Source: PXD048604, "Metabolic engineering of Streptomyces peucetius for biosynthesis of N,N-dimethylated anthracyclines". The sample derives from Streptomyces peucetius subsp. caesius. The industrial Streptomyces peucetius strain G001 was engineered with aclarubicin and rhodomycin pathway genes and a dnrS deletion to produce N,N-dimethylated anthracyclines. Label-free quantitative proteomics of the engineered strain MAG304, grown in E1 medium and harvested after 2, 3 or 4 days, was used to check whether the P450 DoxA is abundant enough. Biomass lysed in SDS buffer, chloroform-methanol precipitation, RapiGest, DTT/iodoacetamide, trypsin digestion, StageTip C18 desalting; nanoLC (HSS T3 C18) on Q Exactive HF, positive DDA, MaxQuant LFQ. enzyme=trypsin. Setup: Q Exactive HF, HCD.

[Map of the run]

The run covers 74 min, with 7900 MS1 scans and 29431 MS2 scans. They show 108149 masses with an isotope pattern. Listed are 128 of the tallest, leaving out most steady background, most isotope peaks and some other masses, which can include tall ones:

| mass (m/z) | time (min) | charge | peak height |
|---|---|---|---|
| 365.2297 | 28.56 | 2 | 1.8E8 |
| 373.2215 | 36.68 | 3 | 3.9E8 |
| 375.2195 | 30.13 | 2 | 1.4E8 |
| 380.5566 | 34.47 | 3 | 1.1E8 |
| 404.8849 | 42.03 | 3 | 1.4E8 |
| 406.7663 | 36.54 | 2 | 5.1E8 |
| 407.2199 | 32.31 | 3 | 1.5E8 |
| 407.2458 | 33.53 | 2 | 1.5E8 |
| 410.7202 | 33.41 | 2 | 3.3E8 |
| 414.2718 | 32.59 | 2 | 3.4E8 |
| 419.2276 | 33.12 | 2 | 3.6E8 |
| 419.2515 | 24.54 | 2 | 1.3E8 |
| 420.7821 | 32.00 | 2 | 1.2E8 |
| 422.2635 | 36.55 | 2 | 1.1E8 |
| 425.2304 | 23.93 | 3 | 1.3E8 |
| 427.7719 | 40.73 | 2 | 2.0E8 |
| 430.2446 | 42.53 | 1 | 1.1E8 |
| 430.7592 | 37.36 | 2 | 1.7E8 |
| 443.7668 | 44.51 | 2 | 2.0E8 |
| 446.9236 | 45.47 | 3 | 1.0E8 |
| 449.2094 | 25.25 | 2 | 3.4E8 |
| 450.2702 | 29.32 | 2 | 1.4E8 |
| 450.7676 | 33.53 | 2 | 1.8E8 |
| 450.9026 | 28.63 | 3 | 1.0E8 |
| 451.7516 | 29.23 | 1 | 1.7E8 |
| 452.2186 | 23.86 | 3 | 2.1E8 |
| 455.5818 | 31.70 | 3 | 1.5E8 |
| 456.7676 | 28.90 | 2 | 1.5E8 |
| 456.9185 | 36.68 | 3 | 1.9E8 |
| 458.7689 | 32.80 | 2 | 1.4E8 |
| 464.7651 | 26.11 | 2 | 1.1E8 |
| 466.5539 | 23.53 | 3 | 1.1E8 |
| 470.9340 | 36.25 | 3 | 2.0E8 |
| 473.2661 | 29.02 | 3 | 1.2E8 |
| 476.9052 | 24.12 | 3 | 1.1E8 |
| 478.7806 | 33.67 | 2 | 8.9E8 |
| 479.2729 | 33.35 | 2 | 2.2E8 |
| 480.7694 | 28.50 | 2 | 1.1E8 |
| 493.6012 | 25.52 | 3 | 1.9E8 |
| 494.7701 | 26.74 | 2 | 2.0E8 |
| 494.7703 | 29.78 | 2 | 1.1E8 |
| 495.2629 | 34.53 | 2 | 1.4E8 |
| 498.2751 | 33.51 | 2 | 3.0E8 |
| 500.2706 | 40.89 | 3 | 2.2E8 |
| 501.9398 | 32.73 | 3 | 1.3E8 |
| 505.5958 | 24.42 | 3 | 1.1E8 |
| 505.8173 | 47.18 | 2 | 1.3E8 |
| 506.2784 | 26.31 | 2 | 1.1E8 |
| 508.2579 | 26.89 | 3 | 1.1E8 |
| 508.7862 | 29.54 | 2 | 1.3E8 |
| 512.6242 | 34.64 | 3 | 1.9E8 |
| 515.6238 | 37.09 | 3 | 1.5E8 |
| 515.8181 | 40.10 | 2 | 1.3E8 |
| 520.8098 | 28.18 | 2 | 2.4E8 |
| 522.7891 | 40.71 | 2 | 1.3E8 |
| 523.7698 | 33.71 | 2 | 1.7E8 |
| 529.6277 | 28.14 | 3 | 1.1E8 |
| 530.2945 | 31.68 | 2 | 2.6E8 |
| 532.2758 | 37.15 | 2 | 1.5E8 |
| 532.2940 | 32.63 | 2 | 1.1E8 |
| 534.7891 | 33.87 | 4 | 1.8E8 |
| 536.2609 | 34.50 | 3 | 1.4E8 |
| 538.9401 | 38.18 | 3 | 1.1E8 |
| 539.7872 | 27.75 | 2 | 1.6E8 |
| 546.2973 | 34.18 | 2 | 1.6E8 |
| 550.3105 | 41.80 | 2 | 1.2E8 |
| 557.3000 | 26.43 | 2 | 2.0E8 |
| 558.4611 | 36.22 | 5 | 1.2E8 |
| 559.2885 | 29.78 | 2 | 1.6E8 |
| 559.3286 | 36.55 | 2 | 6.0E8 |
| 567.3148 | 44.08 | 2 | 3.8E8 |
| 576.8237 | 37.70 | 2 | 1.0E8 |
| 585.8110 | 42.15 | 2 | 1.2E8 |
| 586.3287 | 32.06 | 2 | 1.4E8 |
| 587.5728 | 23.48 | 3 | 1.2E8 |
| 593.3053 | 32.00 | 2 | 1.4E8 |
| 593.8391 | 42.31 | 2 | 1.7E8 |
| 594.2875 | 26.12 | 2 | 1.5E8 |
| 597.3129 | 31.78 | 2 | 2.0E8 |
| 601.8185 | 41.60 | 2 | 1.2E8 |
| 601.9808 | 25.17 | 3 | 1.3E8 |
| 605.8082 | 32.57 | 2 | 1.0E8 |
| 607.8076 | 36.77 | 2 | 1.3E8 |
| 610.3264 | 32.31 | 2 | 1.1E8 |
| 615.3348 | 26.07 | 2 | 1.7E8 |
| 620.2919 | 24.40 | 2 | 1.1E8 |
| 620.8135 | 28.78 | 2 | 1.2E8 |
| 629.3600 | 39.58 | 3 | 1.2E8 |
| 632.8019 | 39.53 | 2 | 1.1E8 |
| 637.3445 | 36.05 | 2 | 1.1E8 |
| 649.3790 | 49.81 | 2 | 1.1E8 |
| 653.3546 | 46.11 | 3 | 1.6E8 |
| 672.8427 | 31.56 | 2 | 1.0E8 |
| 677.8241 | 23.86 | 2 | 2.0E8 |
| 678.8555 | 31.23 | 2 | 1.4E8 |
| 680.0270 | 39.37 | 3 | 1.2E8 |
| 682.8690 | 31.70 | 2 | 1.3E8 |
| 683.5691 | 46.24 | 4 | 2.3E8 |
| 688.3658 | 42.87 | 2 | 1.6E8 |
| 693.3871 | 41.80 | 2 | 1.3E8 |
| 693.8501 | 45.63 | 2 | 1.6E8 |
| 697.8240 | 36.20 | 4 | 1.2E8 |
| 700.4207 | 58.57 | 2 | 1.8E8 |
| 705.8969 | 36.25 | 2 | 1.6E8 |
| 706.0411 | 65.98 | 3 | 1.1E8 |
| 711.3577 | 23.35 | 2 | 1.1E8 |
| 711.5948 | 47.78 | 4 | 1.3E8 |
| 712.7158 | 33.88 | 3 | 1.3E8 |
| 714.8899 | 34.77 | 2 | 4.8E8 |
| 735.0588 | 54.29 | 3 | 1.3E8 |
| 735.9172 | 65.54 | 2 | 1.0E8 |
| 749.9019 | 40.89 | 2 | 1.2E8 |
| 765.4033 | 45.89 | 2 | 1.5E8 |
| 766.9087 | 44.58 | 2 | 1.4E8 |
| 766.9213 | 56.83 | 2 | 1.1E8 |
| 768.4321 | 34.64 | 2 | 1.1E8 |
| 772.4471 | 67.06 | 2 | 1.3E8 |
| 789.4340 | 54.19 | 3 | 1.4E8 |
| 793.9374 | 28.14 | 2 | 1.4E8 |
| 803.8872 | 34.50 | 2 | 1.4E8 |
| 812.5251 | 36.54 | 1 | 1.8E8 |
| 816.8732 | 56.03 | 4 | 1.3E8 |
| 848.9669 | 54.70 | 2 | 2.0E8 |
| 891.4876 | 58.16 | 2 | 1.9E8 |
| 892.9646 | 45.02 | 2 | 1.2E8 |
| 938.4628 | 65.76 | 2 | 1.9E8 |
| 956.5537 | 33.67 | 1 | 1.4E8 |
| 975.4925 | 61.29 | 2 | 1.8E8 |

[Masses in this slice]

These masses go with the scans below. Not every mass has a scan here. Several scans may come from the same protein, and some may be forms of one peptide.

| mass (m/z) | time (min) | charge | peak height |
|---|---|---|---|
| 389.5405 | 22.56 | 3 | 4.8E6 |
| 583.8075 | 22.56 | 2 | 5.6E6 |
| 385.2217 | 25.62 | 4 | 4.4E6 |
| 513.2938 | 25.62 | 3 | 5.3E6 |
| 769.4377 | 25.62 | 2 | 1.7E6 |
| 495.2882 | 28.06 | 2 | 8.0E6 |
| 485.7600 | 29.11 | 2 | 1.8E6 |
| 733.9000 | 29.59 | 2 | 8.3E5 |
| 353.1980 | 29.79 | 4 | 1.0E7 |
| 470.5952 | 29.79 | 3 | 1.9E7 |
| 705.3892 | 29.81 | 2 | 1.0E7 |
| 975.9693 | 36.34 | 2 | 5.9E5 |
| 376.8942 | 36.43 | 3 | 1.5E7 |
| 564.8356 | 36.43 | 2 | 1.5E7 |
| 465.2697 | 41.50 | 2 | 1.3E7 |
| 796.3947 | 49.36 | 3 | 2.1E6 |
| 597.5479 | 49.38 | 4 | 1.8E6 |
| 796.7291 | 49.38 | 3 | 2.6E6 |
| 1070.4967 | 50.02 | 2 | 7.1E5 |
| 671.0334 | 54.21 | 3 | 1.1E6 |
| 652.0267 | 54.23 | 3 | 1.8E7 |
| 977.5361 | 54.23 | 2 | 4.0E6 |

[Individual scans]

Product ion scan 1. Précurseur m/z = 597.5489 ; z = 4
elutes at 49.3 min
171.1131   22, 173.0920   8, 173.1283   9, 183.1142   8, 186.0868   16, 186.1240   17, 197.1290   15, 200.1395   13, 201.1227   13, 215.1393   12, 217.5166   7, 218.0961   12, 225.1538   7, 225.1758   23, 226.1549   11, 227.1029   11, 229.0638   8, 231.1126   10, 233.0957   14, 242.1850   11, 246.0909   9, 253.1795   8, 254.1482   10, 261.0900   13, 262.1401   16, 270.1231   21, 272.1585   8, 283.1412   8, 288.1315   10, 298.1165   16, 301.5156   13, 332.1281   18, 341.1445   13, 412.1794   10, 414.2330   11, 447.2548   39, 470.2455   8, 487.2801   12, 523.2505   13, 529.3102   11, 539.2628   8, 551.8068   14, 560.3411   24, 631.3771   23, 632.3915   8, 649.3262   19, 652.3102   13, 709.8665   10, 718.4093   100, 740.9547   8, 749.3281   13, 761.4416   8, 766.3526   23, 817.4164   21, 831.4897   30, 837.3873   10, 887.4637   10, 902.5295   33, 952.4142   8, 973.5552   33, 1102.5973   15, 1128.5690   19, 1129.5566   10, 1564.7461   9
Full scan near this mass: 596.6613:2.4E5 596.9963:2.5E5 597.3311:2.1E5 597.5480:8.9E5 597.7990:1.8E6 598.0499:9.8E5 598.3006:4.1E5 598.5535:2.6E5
Peak annotations:
y7: 718.4093
y4: 447.2548
y9: 902.5295
y10: 973.5552
y8: 831.4897
y5: 560.3411
y6: 631.3771
b6-H2O: 766.3526
int(LG): 171.1131
int(MEA): 332.1281
int(GK): 186.1240
int(NA): 186.0868
b2-H2O: 298.1165
y2: 262.1401
y11: 1102.5973
int(ME-CO): 233.0957
y11++: 551.8068
int(PEN): 341.1445
int(ME): 261.0900
y9+++: 301.5156
int(IS): 201.1227
b5-H2O: 652.3102
y10++: 487.2801
int(NM-CO): 218.0961
int(KP): 226.1549
int(LGKD): 414.2330
int(PE): 227.1029
y21++: 1129.5566
int(PENA): 412.1794
b7-H2O: 837.3873
y14++: 709.8665
a2: 288.1315
int(NM): 246.0909
int(IS-CO): 173.1283
b8-NH3: 952.4142
y5-NH3++: 272.1585
int(IS-H2O): 183.1142
Best candidate: EWKPENANANMEAAISALGKDK
Certainty: confident

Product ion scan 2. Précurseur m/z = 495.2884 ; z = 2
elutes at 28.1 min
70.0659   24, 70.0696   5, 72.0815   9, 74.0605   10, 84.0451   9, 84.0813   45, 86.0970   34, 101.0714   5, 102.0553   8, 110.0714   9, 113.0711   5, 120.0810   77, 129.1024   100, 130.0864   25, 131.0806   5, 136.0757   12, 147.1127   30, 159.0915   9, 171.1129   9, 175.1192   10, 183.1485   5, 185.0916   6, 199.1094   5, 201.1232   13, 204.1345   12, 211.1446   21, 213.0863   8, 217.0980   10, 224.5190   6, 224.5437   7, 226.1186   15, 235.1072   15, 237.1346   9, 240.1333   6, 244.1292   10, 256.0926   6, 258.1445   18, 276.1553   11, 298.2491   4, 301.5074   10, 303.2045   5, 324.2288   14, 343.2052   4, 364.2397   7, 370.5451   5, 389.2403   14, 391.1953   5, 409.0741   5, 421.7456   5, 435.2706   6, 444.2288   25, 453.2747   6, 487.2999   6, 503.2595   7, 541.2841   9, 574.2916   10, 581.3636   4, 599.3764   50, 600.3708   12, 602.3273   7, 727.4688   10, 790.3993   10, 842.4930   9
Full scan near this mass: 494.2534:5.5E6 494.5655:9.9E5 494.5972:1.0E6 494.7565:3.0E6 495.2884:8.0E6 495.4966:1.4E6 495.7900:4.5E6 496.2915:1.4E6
Peak annotations:
y1-H2O: 129.1024
immonium F: 120.0810
y5: 599.3764
immonium K-NH3: 84.0813
immonium L/I: 86.0970
y1: 147.1127
y1-NH3: 130.0864
immonium P: 70.0659
y2-H2O: 258.1445
a2: 235.1072
y3: 389.2403
int(PLI): 324.2288
y2: 276.1553
y6: 727.4688
immonium E-H2O: 84.0451
y7: 842.4930
immonium E: 102.0553
y6++: 364.2397
b3: 391.1953
y7++: 421.7456
y5-H2O: 581.3636
Best candidate: FDKPLIEK
Certainty: confident

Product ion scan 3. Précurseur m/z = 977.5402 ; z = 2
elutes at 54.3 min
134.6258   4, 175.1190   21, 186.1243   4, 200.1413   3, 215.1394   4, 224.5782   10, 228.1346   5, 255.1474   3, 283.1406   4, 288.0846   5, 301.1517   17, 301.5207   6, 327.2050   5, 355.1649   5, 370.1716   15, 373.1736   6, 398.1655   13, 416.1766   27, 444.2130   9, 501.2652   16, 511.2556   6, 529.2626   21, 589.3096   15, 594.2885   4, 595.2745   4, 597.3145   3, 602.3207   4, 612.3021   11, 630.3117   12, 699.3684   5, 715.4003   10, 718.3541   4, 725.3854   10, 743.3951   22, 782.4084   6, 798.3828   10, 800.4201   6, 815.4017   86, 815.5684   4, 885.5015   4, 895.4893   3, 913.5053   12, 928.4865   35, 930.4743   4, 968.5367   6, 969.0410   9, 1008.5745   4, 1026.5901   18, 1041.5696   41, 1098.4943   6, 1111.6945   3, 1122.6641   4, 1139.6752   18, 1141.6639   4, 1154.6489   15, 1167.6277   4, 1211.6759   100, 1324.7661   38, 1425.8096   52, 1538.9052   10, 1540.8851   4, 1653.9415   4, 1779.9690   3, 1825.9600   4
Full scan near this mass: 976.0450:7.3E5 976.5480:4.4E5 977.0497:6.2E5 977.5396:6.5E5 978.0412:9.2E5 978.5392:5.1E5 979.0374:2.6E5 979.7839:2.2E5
Peak annotations:
y11: 1211.6759
y7: 815.4017
y13: 1425.8096
y9: 1041.5696
y12: 1324.7661
y8: 928.4865
b4: 416.1766
b7: 743.3951
b5: 529.2626
y1: 175.1190
b10: 1026.5901
b11: 1139.6752
b3: 301.1517
a5: 501.2652
y10: 1154.6489
y5: 589.3096
b4-H2O: 398.1655
b6: 630.3117
b9: 913.5053
b6-H2O: 612.3021
y14: 1538.9052
a7: 715.4003
y7-NH3: 798.3828
b7-H2O: 725.3854
precursor-H2O++ isotope: 969.0410
b5-H2O: 511.2556
b8: 800.4201
precursor-H2O++: 968.5367
b8-H2O: 782.4084
int(GDD): 288.0846
a9: 885.5015
y17: 1825.9600
y15: 1653.9415
b10-H2O: 1008.5745
b2: 186.1243
b3-H2O: 283.1406
y6: 718.3541
int(IT): 215.1394
a6: 602.3207
b9-H2O: 895.4893
b17: 1779.9690
Best candidate: KGDDITIGLLLPENQTAR
Certainty: confident

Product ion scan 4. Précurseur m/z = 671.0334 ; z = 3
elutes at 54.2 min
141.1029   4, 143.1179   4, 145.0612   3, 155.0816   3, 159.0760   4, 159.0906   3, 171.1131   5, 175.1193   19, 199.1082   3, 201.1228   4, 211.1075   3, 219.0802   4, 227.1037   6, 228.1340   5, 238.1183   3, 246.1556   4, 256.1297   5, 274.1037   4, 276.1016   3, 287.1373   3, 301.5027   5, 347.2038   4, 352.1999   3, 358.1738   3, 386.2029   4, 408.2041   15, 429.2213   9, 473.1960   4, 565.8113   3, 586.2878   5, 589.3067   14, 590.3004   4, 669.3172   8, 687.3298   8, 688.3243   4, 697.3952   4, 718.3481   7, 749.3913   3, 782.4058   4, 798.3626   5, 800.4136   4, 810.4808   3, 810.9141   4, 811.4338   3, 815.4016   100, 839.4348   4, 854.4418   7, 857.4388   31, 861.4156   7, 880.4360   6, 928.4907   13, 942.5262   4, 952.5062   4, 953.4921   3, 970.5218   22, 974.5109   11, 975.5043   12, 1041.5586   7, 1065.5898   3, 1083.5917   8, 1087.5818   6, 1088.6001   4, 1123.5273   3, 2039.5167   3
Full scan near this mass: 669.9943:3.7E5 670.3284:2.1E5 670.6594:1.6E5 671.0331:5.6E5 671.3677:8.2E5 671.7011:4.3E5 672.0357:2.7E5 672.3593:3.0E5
Relative to scan 3, the neutral mass is about 57.01 Da heavier. Shared peaks include scan 3's y1, y5, y6, y7, y8 and y9. Shifted by that mass: scan 3's b3 to 358.1738, b4 to 473.1960, b5 to 586.2878, b6 to 687.3298, b7 to 800.4136.
Peak annotations:
y7: 815.4016
b8: 857.4388
b9: 970.5218
y1: 175.1193
y7++: 408.2041
y5: 589.3067
y8: 928.4907
b8++: 429.2213
b10: 1083.5917
b6: 687.3298
b6-H2O: 669.3172
y9: 1041.5586
y6: 718.3481
int(PE): 227.1037
b5: 586.2878
int(IG): 171.1131
y3: 347.2038
a9: 942.5262
b8-H2O: 839.4348
b9-H2O: 952.5062
b7-H2O: 782.4058
y2: 246.1556
b7: 800.4136
b4: 473.1960
int(IG-CO): 143.1179
int(PE-CO): 199.1082
b9-NH3: 953.4921
b3: 358.1738
b10-H2O: 1065.5898
Best candidate: (cam)-KGDDITIGLLLPENQTAR
Certainty: tentative
Could also be: K(cam)GDDITIGLLLPENQTAR [doubtful]
Positional isomers that this scan does not fully resolve.

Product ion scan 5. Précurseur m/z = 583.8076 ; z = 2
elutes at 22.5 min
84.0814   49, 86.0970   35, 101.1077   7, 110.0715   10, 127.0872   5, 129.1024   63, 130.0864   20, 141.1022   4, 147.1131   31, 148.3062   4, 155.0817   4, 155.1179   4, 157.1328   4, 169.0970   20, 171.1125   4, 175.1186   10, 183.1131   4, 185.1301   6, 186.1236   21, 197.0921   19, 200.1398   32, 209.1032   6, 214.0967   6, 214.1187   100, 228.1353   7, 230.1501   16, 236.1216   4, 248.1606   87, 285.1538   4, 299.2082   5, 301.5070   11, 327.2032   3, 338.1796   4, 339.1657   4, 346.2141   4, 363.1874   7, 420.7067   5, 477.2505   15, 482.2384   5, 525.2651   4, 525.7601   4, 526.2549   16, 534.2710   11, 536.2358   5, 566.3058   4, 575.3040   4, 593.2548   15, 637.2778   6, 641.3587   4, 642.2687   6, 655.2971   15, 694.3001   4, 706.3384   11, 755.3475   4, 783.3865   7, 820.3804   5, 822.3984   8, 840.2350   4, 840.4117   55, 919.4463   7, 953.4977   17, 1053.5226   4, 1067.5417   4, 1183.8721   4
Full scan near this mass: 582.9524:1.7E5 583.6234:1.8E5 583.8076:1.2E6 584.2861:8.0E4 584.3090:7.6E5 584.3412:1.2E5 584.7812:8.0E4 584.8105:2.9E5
Peak annotations:
b2: 214.1187
y2: 248.1606
y1-H2O: 129.1024
y7: 840.4117
immonium K-NH3: 84.0814
immonium L/I: 86.0970
int(NI-CO): 200.1398
y1: 147.1131
a2: 186.1236
y1-NH3: 130.0864
b2-NH3: 197.0921
y8: 953.4977
y2-H2O: 230.1501
y4: 526.2549
y5: 655.2971
y8++: 477.2505
y9++: 534.2710
y7-H2O: 822.3984
immonium K: 101.1077
int(NI): 228.1353
b8: 919.4463
y6: 783.3865
y3: 363.1874
y5-H2O: 637.2778
int(KEYD): 536.2358
a3: 299.2082
y7++: 420.7067
b6: 641.3587
y9-NH3++: 525.7601
y9: 1067.5417
int(NIG): 285.1538
int(IG): 171.1125
y9-H2O++: 525.2651
b3: 327.2032
Best candidate: VNIGKEYDTK
Certainty: confident

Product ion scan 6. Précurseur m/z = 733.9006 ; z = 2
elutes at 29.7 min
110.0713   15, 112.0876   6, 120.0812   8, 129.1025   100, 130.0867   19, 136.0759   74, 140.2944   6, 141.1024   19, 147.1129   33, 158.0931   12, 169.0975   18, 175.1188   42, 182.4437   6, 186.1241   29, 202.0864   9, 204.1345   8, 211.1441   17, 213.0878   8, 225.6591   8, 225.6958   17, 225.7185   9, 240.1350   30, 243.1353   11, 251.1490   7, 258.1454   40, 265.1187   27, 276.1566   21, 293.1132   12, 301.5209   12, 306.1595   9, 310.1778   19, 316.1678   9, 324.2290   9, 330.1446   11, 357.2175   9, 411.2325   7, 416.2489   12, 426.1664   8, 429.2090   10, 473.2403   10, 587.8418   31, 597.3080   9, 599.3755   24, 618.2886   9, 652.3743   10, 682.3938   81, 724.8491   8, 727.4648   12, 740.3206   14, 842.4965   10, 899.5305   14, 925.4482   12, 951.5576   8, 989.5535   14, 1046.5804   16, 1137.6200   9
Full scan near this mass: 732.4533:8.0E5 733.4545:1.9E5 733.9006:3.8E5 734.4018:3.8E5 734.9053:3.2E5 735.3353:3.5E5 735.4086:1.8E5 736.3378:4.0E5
Against scan 2, the neutral mass is about 477.22 Da heavier. Shared peaks include that scan's y1, y2, y5, y6 and y7.
Peak annotations:
y1-H2O: 129.1025
immonium Y: 136.0759
y2-H2O: 258.1454
y1: 147.1129
y9++: 587.8418
a2: 265.1187
y5: 599.3755
y2: 276.1566
y1-NH3: 130.0867
b5: 740.3206
y8: 989.5535
b2: 293.1132
y6: 727.4648
y10++: 652.3743
y7: 842.4965
int(PLI): 324.2290
immonium F: 120.0812
Best candidate: YEK(cam)FDKPLIEK
Certainty: leaning
Could also be: YEKFD(cam)KPLIEK [doubtful]
Positional isomers that this scan does not fully resolve.

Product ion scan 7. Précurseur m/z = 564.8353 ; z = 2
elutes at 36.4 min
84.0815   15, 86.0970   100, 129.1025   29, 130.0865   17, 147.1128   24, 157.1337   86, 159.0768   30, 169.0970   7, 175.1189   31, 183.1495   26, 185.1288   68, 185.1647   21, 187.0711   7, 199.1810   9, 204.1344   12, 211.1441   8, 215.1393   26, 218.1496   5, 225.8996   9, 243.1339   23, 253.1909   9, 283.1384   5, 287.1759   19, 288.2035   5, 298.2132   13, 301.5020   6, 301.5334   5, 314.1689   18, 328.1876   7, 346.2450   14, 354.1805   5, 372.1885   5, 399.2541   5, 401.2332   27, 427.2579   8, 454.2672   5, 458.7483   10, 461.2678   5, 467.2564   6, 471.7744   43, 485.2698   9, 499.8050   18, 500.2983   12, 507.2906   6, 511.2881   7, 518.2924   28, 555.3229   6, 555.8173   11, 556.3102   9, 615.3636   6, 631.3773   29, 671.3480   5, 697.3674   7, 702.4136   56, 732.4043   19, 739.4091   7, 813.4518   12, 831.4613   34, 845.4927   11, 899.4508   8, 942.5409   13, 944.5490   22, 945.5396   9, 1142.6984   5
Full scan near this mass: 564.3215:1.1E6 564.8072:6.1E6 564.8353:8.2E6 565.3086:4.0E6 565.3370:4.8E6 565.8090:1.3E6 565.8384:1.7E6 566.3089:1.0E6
Peak annotations:
immonium L/I: 86.0970
a2: 157.1337
b2: 185.1288
y7: 702.4136
y8: 831.4613
y1-H2O: 129.1025
y6: 631.3773
y5: 518.2924
int(LE-CO): 215.1393
y1: 147.1128
int(LE): 243.1339
y9: 944.5490
int(LEA): 314.1689
y1-NH3: 130.0865
immonium K-NH3: 84.0815
y3: 346.2450
b3: 298.2132
y8-H2O: 813.4518
b4: 427.2579
y2: 218.1496
y4: 461.2678
int(GDKA): 372.1885
Best candidate: ALLEALGDKAK
Certainty: confident

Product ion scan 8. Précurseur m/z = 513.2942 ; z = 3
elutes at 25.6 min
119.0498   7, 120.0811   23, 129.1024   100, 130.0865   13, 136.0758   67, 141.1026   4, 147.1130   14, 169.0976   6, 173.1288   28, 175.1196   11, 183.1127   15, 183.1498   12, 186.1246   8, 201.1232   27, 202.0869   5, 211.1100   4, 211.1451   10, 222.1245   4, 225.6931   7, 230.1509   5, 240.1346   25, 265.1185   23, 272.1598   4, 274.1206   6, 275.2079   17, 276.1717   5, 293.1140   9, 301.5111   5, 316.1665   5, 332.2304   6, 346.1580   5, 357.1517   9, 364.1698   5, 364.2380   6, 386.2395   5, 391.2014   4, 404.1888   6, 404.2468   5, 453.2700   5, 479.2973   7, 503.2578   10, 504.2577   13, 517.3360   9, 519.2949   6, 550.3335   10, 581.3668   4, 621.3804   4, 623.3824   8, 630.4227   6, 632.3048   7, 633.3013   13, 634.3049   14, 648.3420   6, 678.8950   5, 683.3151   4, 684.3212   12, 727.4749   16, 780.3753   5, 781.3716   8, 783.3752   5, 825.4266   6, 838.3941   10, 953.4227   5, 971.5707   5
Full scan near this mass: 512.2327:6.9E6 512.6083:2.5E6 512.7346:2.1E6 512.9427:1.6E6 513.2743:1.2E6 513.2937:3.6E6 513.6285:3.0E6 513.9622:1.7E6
Peak annotations:
y1-H2O: 129.1024
immonium Y: 136.0758
immonium F: 120.0811
a2: 265.1185
y2: 275.2079
y6: 727.4749
y1: 147.1130
y1-NH3: 130.0865
y9-H2O++: 550.3335
y4: 517.3360
b2: 293.1140
y10++: 623.3824
y5: 630.4227
y6++: 364.2380
b3-NH3: 404.1888
int(KFDK): 519.2949
int(PLIE): 453.2700
y3-H2O: 386.2395
y11-H2O++: 678.8950
y3: 404.2468
int(KFD): 391.2014
b5: 683.3151
int(PLIEK): 581.3668
b3++: 211.1100
Best candidate: YEKFDKPLIEKK
Certainty: confident

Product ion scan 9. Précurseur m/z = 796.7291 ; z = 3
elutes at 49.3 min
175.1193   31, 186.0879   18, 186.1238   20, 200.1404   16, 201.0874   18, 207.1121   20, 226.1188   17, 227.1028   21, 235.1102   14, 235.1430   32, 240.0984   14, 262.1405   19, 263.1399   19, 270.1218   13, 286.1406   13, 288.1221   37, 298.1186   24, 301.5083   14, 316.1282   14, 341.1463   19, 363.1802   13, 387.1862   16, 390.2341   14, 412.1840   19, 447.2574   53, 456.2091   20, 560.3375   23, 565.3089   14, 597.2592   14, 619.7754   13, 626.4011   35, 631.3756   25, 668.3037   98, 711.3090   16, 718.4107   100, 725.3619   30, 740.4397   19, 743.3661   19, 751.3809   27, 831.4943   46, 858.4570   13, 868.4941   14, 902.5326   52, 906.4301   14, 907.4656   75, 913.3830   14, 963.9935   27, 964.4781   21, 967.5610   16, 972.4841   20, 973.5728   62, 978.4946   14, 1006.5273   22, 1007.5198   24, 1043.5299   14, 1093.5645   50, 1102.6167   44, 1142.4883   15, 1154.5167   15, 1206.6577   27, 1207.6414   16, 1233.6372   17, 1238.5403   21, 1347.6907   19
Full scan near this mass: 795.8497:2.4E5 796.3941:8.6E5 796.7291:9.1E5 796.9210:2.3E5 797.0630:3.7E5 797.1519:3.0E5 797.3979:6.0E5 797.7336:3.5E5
Peak annotations:
y7: 718.4107
y10: 973.5728
y4: 447.2574
y9: 902.5326
y8: 831.4943
y11: 1102.6167
y6: 631.3756
b2-H2O: 298.1186
y5: 560.3375
y19++: 972.4841
int(PEN): 341.1463
int(PENA): 412.1840
y13: 1347.6907
y2: 262.1405
y12: 1233.6372
b10: 1154.5167
int(PENANA): 597.2592
y3: 390.2341
b2: 316.1282
Best candidate: EWKPENANANMEAAISALGKDK with an M+1 precursor
Certainty: confident

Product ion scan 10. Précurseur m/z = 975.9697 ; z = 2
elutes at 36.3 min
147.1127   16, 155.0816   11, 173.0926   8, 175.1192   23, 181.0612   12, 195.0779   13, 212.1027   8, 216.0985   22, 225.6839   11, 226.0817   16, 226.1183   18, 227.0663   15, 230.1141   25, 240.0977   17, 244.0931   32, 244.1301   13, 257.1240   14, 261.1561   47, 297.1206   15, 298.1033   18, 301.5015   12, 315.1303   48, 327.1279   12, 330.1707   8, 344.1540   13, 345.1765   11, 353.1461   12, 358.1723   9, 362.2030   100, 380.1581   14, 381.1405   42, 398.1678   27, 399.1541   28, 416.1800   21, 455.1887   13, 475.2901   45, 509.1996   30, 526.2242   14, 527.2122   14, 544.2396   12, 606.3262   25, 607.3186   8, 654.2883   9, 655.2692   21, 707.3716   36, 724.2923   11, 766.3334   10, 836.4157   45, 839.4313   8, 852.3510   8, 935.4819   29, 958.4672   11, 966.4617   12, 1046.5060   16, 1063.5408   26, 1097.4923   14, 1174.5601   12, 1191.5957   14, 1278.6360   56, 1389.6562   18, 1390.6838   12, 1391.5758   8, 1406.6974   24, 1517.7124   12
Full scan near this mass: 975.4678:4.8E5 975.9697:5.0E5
Peak annotations:
y3: 362.2030
y11: 1278.6360
b3: 315.1303
y2: 261.1561
y4: 475.2901
y7: 836.4157
y6: 707.3716
b2: 244.0931
y8: 935.4819
b4-NH3: 399.1541
b4-H2O: 398.1678
y9: 1063.5408
int(TQ): 230.1141
y5: 606.3262
y12: 1406.6974
a2: 216.0985
b6-NH3: 655.2692
b4: 416.1800
y12-NH3: 1389.6562
b3-NH3: 298.1033
y9-NH3: 1046.5060
y1: 147.1127
b2-H2O: 226.0817
b3-H2O: 297.1206
b2-NH3: 227.0663
b5-NH3: 527.2122
y10: 1191.5957
b5-H2O: 526.2242
b10-NH3: 1097.4923
int(QQ): 257.1240
int(QQS): 344.1540
y2-NH3: 244.1301
precursor-H2O++: 966.4617
y10-NH3: 1174.5601
b5: 544.2396
y13-NH3: 1517.7124
int(AT-H2O): 155.0816
y3-NH3: 345.1765
b6-H2O: 654.2883
int(TQQ): 358.1723
int(AT): 173.0926
int(TQ-H2O): 212.1027
Best candidate: QDATQQSQQVETMITNK with an M+1 precursor
Certainty: confident

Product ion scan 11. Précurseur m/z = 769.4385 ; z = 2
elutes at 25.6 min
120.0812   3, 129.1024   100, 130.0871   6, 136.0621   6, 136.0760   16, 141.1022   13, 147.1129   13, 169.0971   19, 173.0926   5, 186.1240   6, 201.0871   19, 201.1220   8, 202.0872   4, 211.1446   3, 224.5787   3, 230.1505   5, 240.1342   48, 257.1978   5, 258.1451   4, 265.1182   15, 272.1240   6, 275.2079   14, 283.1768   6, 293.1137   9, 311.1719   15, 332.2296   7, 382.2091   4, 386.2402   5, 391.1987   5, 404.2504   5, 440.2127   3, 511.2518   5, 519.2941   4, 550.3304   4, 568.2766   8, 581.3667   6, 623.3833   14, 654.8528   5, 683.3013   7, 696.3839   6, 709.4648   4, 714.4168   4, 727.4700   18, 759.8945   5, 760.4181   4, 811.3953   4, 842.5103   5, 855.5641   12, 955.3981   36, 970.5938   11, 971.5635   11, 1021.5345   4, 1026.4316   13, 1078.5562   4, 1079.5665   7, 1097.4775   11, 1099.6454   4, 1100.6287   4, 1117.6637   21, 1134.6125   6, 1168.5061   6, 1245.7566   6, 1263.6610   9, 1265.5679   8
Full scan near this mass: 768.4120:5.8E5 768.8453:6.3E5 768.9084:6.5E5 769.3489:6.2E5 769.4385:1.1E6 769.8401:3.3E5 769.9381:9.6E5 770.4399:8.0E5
The same neutral mass as scan 8, at another charge and at about the same time. The peaks in common include scan 8's b2, b5, y1, y2, y3, y6 and y10++.
Peak annotations:
y1-H2O: 129.1024
y9: 1117.6637
y6: 727.4700
immonium Y: 136.0760
a2: 265.1182
y2: 275.2079
y10++: 623.3833
y1: 147.1129
y7: 855.5641
y8: 970.5938
b2: 293.1137
b10: 1263.6610
b4: 568.2766
b5: 683.3013
y1-NH3: 130.0871
y10: 1245.7566
int(PLIEK): 581.3667
b9: 1134.6125
b11++: 696.3839
y3-H2O: 386.2402
y3: 404.2504
int(KFD): 391.1987
y2-H2O: 257.1978
b6: 811.3953
y9-NH3: 1100.6287
int(KFDK): 519.2941
y9-H2O++: 550.3304
y9-H2O: 1099.6454
y6-H2O: 709.4648
b8: 1021.5345
immonium F: 120.0812
Best candidate: YEKFDKPLIEKK
Certainty: confident

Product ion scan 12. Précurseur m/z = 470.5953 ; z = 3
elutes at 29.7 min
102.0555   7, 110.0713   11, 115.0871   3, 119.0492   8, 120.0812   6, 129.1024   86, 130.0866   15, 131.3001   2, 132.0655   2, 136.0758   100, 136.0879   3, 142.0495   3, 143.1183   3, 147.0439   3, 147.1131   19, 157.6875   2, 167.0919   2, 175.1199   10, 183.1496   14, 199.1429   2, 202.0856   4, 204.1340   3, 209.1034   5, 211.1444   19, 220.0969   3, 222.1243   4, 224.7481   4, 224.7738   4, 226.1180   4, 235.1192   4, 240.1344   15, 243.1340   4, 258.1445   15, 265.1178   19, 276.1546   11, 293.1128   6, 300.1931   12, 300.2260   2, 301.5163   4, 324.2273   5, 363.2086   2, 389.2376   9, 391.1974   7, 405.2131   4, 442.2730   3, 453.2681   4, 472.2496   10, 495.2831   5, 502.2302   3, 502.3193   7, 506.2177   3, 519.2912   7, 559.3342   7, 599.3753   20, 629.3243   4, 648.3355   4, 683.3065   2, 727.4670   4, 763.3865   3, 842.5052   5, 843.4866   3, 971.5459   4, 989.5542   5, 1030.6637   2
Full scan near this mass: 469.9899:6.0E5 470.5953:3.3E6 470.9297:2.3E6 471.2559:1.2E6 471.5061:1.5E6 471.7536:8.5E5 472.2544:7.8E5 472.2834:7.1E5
Relative to scan 8, the neutral mass is about 128.10 Da lighter. Recurring here: scan 8's b2, b5 and y1. Shifted by that mass, divided by the ion's charge: that scan's y3 to 276.1546 (y2 here), y4 to 389.2376 (y3 here), y5 to 502.3193 (y4 here), y6 to 599.3753 (y5 here), y6++ to 300.1931 (y5++ here).
Peak annotations:
immonium Y: 136.0758
y1-H2O: 129.1024
y5: 599.3753
y1: 147.1131
a2: 265.1178
int(PL): 211.1444
y1-NH3: 130.0866
y2-H2O: 258.1445
int(PL-CO): 183.1496
y5++: 300.1931
y2: 276.1546
y3: 389.2376
y4: 502.3193
int(KFDK): 519.2912
int(KFD): 391.1974
immonium E: 102.0555
y9++: 559.3342
immonium F: 120.0812
b2: 293.1128
int(PLI): 324.2273
y7: 842.5052
y8++: 495.2831
y8: 989.5542
y6: 727.4670
int(IE): 243.1340
int(PLIE): 453.2681
int(EKF): 405.2131
y8-H2O: 971.5459
b5: 683.3065
Best candidate: YEKFDKPLIEK
Certainty: confident

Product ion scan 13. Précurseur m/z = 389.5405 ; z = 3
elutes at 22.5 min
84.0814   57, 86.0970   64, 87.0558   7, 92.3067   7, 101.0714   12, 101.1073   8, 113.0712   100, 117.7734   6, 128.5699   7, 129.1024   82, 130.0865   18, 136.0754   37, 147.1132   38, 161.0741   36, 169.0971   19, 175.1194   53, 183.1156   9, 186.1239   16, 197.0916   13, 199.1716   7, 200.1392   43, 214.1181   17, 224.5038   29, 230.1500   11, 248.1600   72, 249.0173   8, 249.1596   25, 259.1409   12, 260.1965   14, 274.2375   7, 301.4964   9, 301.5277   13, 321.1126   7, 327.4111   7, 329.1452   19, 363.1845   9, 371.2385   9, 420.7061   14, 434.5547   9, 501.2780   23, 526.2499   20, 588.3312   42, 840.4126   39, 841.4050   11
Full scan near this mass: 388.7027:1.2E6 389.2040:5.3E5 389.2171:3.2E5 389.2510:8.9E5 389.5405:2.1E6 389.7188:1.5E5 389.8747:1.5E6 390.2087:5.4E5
The same neutral mass as scan 5, at another charge and at about the same time. The peaks in common include scan 5's b2, y1, y2, y3, y4, y7 and y7++.
Peak annotations:
y1-H2O: 129.1024
y2: 248.1600
immonium L/I: 86.0970
immonium K-NH3: 84.0814
y7: 840.4126
y1: 147.1132
immonium Y: 136.0754
y4: 526.2499
y1-NH3: 130.0865
b2: 214.1181
a2: 186.1239
y7++: 420.7061
b2-NH3: 197.0916
y2-H2O: 230.1500
y3: 363.1845
immonium K: 101.1073
immonium N: 87.0558
Best candidate: VNIGKEYDTK
Certainty: confident

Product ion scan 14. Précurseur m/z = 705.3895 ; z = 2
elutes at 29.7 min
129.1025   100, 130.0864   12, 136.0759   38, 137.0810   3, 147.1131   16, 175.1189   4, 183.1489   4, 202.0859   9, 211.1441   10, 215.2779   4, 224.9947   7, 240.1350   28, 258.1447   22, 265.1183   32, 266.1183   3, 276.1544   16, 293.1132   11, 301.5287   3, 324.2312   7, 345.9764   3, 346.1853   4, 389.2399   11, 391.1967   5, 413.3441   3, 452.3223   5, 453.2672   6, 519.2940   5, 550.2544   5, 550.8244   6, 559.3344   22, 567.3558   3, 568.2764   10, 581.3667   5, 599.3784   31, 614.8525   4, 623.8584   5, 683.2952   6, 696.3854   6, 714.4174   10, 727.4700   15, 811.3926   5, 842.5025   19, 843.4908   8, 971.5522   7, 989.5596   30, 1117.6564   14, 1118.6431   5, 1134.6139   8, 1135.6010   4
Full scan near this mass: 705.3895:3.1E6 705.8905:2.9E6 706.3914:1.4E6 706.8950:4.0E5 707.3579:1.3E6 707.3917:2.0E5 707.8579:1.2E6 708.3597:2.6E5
The same neutral mass as scan 12, at another charge and at about the same time. Recurring here: scan 12's y1, y2, y3, y5, y6, y7, y8 and y9++.
Peak annotations:
y1-H2O: 129.1025
immonium Y: 136.0759
a2: 265.1183
y5: 599.3784
y8: 989.5596
y9++: 559.3344
y2-H2O: 258.1447
y7: 842.5025
y1: 147.1131
y2: 276.1544
y6: 727.4700
y9: 1117.6564
y1-NH3: 130.0864
b2: 293.1132
y3: 389.2399
int(PL): 211.1441
b4: 568.2764
b9: 1134.6139
y8-H2O: 971.5522
precursor-H2O++: 696.3854
y9-NH3++: 550.8244
int(PLIE): 453.2672
b5: 683.2952
int(KPLI): 452.3223
int(KFDK): 519.2940
int(KFD): 391.1967
y10++: 623.8584
b6: 811.3926
y5-H2O: 581.3667
y10-H2O++: 614.8525
int(PL-CO): 183.1489
immonium Y isotope: 137.0810
Best candidate: YEKFDKPLIEK
Certainty: confident

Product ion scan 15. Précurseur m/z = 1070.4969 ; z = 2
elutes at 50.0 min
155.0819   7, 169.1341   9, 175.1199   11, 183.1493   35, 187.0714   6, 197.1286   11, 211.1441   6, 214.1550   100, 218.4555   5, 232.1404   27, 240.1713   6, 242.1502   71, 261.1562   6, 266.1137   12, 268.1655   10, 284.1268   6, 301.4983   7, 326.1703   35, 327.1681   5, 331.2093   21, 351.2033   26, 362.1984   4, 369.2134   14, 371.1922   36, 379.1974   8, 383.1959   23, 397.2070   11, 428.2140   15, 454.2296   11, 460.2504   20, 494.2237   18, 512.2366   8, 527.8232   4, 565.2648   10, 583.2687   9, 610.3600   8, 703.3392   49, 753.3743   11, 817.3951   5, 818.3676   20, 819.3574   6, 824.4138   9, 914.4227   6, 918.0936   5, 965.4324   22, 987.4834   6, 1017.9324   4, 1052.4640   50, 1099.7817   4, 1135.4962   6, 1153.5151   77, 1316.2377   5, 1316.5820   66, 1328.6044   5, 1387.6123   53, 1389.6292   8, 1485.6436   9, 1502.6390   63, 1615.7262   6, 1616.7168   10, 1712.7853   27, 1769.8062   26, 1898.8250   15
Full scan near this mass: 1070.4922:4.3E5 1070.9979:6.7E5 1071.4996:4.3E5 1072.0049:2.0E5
Peak annotations:
a2: 214.1550
y10: 1153.5151
b2: 242.1502
y11: 1316.5820
y13: 1502.6390
y12: 1387.6123
y9: 1052.4640
y6: 703.3392
b3: 371.1922
int(PI-CO): 183.1493
int(PID): 326.1703
y2: 232.1404
y15: 1712.7853
y16: 1769.8062
int(GPID): 383.1959
y8: 965.4324
y3: 331.2093
y7: 818.3676
y4: 460.2504
b4: 428.2140
y17: 1898.8250
int(EGP-H2O): 266.1137
b7: 753.3743
y1: 175.1199
int(EGPI): 397.2070
y14 isotope: 1616.7168
int(GPI): 268.1655
b8: 824.4138
int(GP): 155.0819
y10-H2O: 1135.4962
int(EG): 187.0714
int(PI): 211.1441
b9: 987.4834
y14: 1615.7262
int(EGP): 284.1268
Best candidate: (cam)-LAEGPIDAYTSFDNEEVGR
Certainty: leaning

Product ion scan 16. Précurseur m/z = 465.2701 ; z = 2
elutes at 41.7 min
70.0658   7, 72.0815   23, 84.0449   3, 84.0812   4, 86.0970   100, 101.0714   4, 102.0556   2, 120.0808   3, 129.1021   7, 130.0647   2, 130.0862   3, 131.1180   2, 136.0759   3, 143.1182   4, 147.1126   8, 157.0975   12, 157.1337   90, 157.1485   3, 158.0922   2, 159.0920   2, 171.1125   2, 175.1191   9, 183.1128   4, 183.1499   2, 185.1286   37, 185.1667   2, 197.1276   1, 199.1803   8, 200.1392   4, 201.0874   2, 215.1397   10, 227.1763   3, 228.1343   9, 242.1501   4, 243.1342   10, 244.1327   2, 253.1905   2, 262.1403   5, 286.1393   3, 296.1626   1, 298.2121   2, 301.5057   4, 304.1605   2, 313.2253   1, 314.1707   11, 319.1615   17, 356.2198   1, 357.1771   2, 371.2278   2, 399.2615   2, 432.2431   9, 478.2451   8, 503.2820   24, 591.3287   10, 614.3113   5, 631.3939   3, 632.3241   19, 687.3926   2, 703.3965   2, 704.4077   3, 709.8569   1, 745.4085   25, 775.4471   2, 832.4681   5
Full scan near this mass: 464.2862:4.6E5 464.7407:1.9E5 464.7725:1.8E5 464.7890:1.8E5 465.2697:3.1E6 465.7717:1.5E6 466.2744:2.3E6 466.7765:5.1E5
Against scan 7, this peptide measures about 199.13 Da lighter. The peaks in common include that scan's b2, b3 and y1. Moved by the same mass: that scan's y4 to 262.1403 (y2 here), y5 to 319.1615 (y3 here), y6 to 432.2431 (y4 here), y7 to 503.2820 (y5 here), y8 to 632.3241 (y6 here).
Peak annotations:
immonium L/I: 86.0970
a2: 157.1337
b2: 185.1286
y7: 745.4085
y5: 503.2820
y6: 632.3241
y3: 319.1615
int(LEA): 314.1707
int(LE): 243.1342
int(LE-CO): 215.1397
y4: 432.2431
y1: 147.1126
int(LL-CO): 199.1803
y1-H2O: 129.1021
y6-H2O: 614.3113
y2: 262.1403
int(LG-CO): 143.1182
int(ALG): 242.1501
immonium K-NH3: 84.0812
y1-NH3: 130.0862
int(LGD): 286.1393
immonium E-H2O: 84.0449
int(LL): 227.1763
b3: 298.2121
int(ALGD): 357.1771
int(LG): 171.1125
immonium E: 102.0556
int(EA): 201.0874
int(LLE): 356.2198
int(LEA-H2O): 296.1626
Best candidate: ALLEALGDK
Certainty: confident

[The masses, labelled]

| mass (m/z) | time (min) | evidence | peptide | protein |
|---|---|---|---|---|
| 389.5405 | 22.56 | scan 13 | VNIGKEYDTK | Substrate-binding domain-containing protein (A0ABY6IDM4) |
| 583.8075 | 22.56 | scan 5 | VNIGKEYDTK | Substrate-binding domain-containing protein (A0ABY6IDM4) |
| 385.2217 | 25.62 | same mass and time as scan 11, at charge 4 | YEKFDKPLIEKK | Substrate-binding domain-containing protein (A0ABY6IDM4) |
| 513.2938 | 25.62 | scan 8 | YEKFDKPLIEKK | Substrate-binding domain-containing protein (A0ABY6IDM4) |
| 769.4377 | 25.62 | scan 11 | YEKFDKPLIEKK | Substrate-binding domain-containing protein (A0ABY6IDM4) |
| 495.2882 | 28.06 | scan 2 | FDKPLIEK | Substrate-binding domain-containing protein (A0ABY6IDM4) |
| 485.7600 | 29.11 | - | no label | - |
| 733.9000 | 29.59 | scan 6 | YEK(cam)FDKPLIEK (uncertain) | Substrate-binding domain-containing protein (A0ABY6IDM4), if the peptide is right |
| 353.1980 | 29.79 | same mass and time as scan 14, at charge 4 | YEKFDKPLIEK | Substrate-binding domain-containing protein (A0ABY6IDM4) |
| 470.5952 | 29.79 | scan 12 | YEKFDKPLIEK | Substrate-binding domain-containing protein (A0ABY6IDM4) |
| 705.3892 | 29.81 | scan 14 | YEKFDKPLIEK | Substrate-binding domain-containing protein (A0ABY6IDM4) |
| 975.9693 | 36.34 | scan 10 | QDATQQSQQVETMITNK with an M+1 precursor | Substrate-binding domain-containing protein (A0ABY6IDM4) |
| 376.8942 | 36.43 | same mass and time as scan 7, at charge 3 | ALLEALGDKAK | Substrate-binding domain-containing protein (A0ABY6IDM4) |
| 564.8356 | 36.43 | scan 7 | ALLEALGDKAK | Substrate-binding domain-containing protein (A0ABY6IDM4) |
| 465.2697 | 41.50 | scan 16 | ALLEALGDK | Substrate-binding domain-containing protein (A0ABY6IDM4) |
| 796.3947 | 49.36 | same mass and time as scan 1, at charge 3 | EWKPENANANMEAAISALGKDK | Substrate-binding domain-containing protein (A0ABY6IDM4) |
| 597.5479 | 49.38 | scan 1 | EWKPENANANMEAAISALGKDK | Substrate-binding domain-containing protein (A0ABY6IDM4) |
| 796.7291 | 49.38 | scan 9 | EWKPENANANMEAAISALGKDK with an M+1 precursor | Substrate-binding domain-containing protein (A0ABY6IDM4) |
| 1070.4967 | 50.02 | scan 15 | (cam)-LAEGPIDAYTSFDNEEVGR (uncertain) | Substrate-binding domain-containing protein (A0ABY6IDM4), if the peptide is right |
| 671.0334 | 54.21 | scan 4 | (cam)-KGDDITIGLLLPENQTAR (uncertain) | Substrate-binding domain-containing protein (A0ABY6IDM4), if the peptide is right |
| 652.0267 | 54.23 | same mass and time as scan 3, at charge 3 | KGDDITIGLLLPENQTAR | Substrate-binding domain-containing protein (A0ABY6IDM4) |
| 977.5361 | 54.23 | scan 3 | KGDDITIGLLLPENQTAR | Substrate-binding domain-containing protein (A0ABY6IDM4) |

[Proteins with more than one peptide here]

- Scans 1, 2, 3, 5, 7, 8, 9, 10, 11, 12, 13, 14 and 16: 9 peptides of Substrate-binding domain-containing protein (OGH68_29060, A0ABY6IDM4). These scans cover residues 41-70, 88-104, 161-171 and 202-233 of its 370 residues. Scans 4, 6 and 15 may belong here too.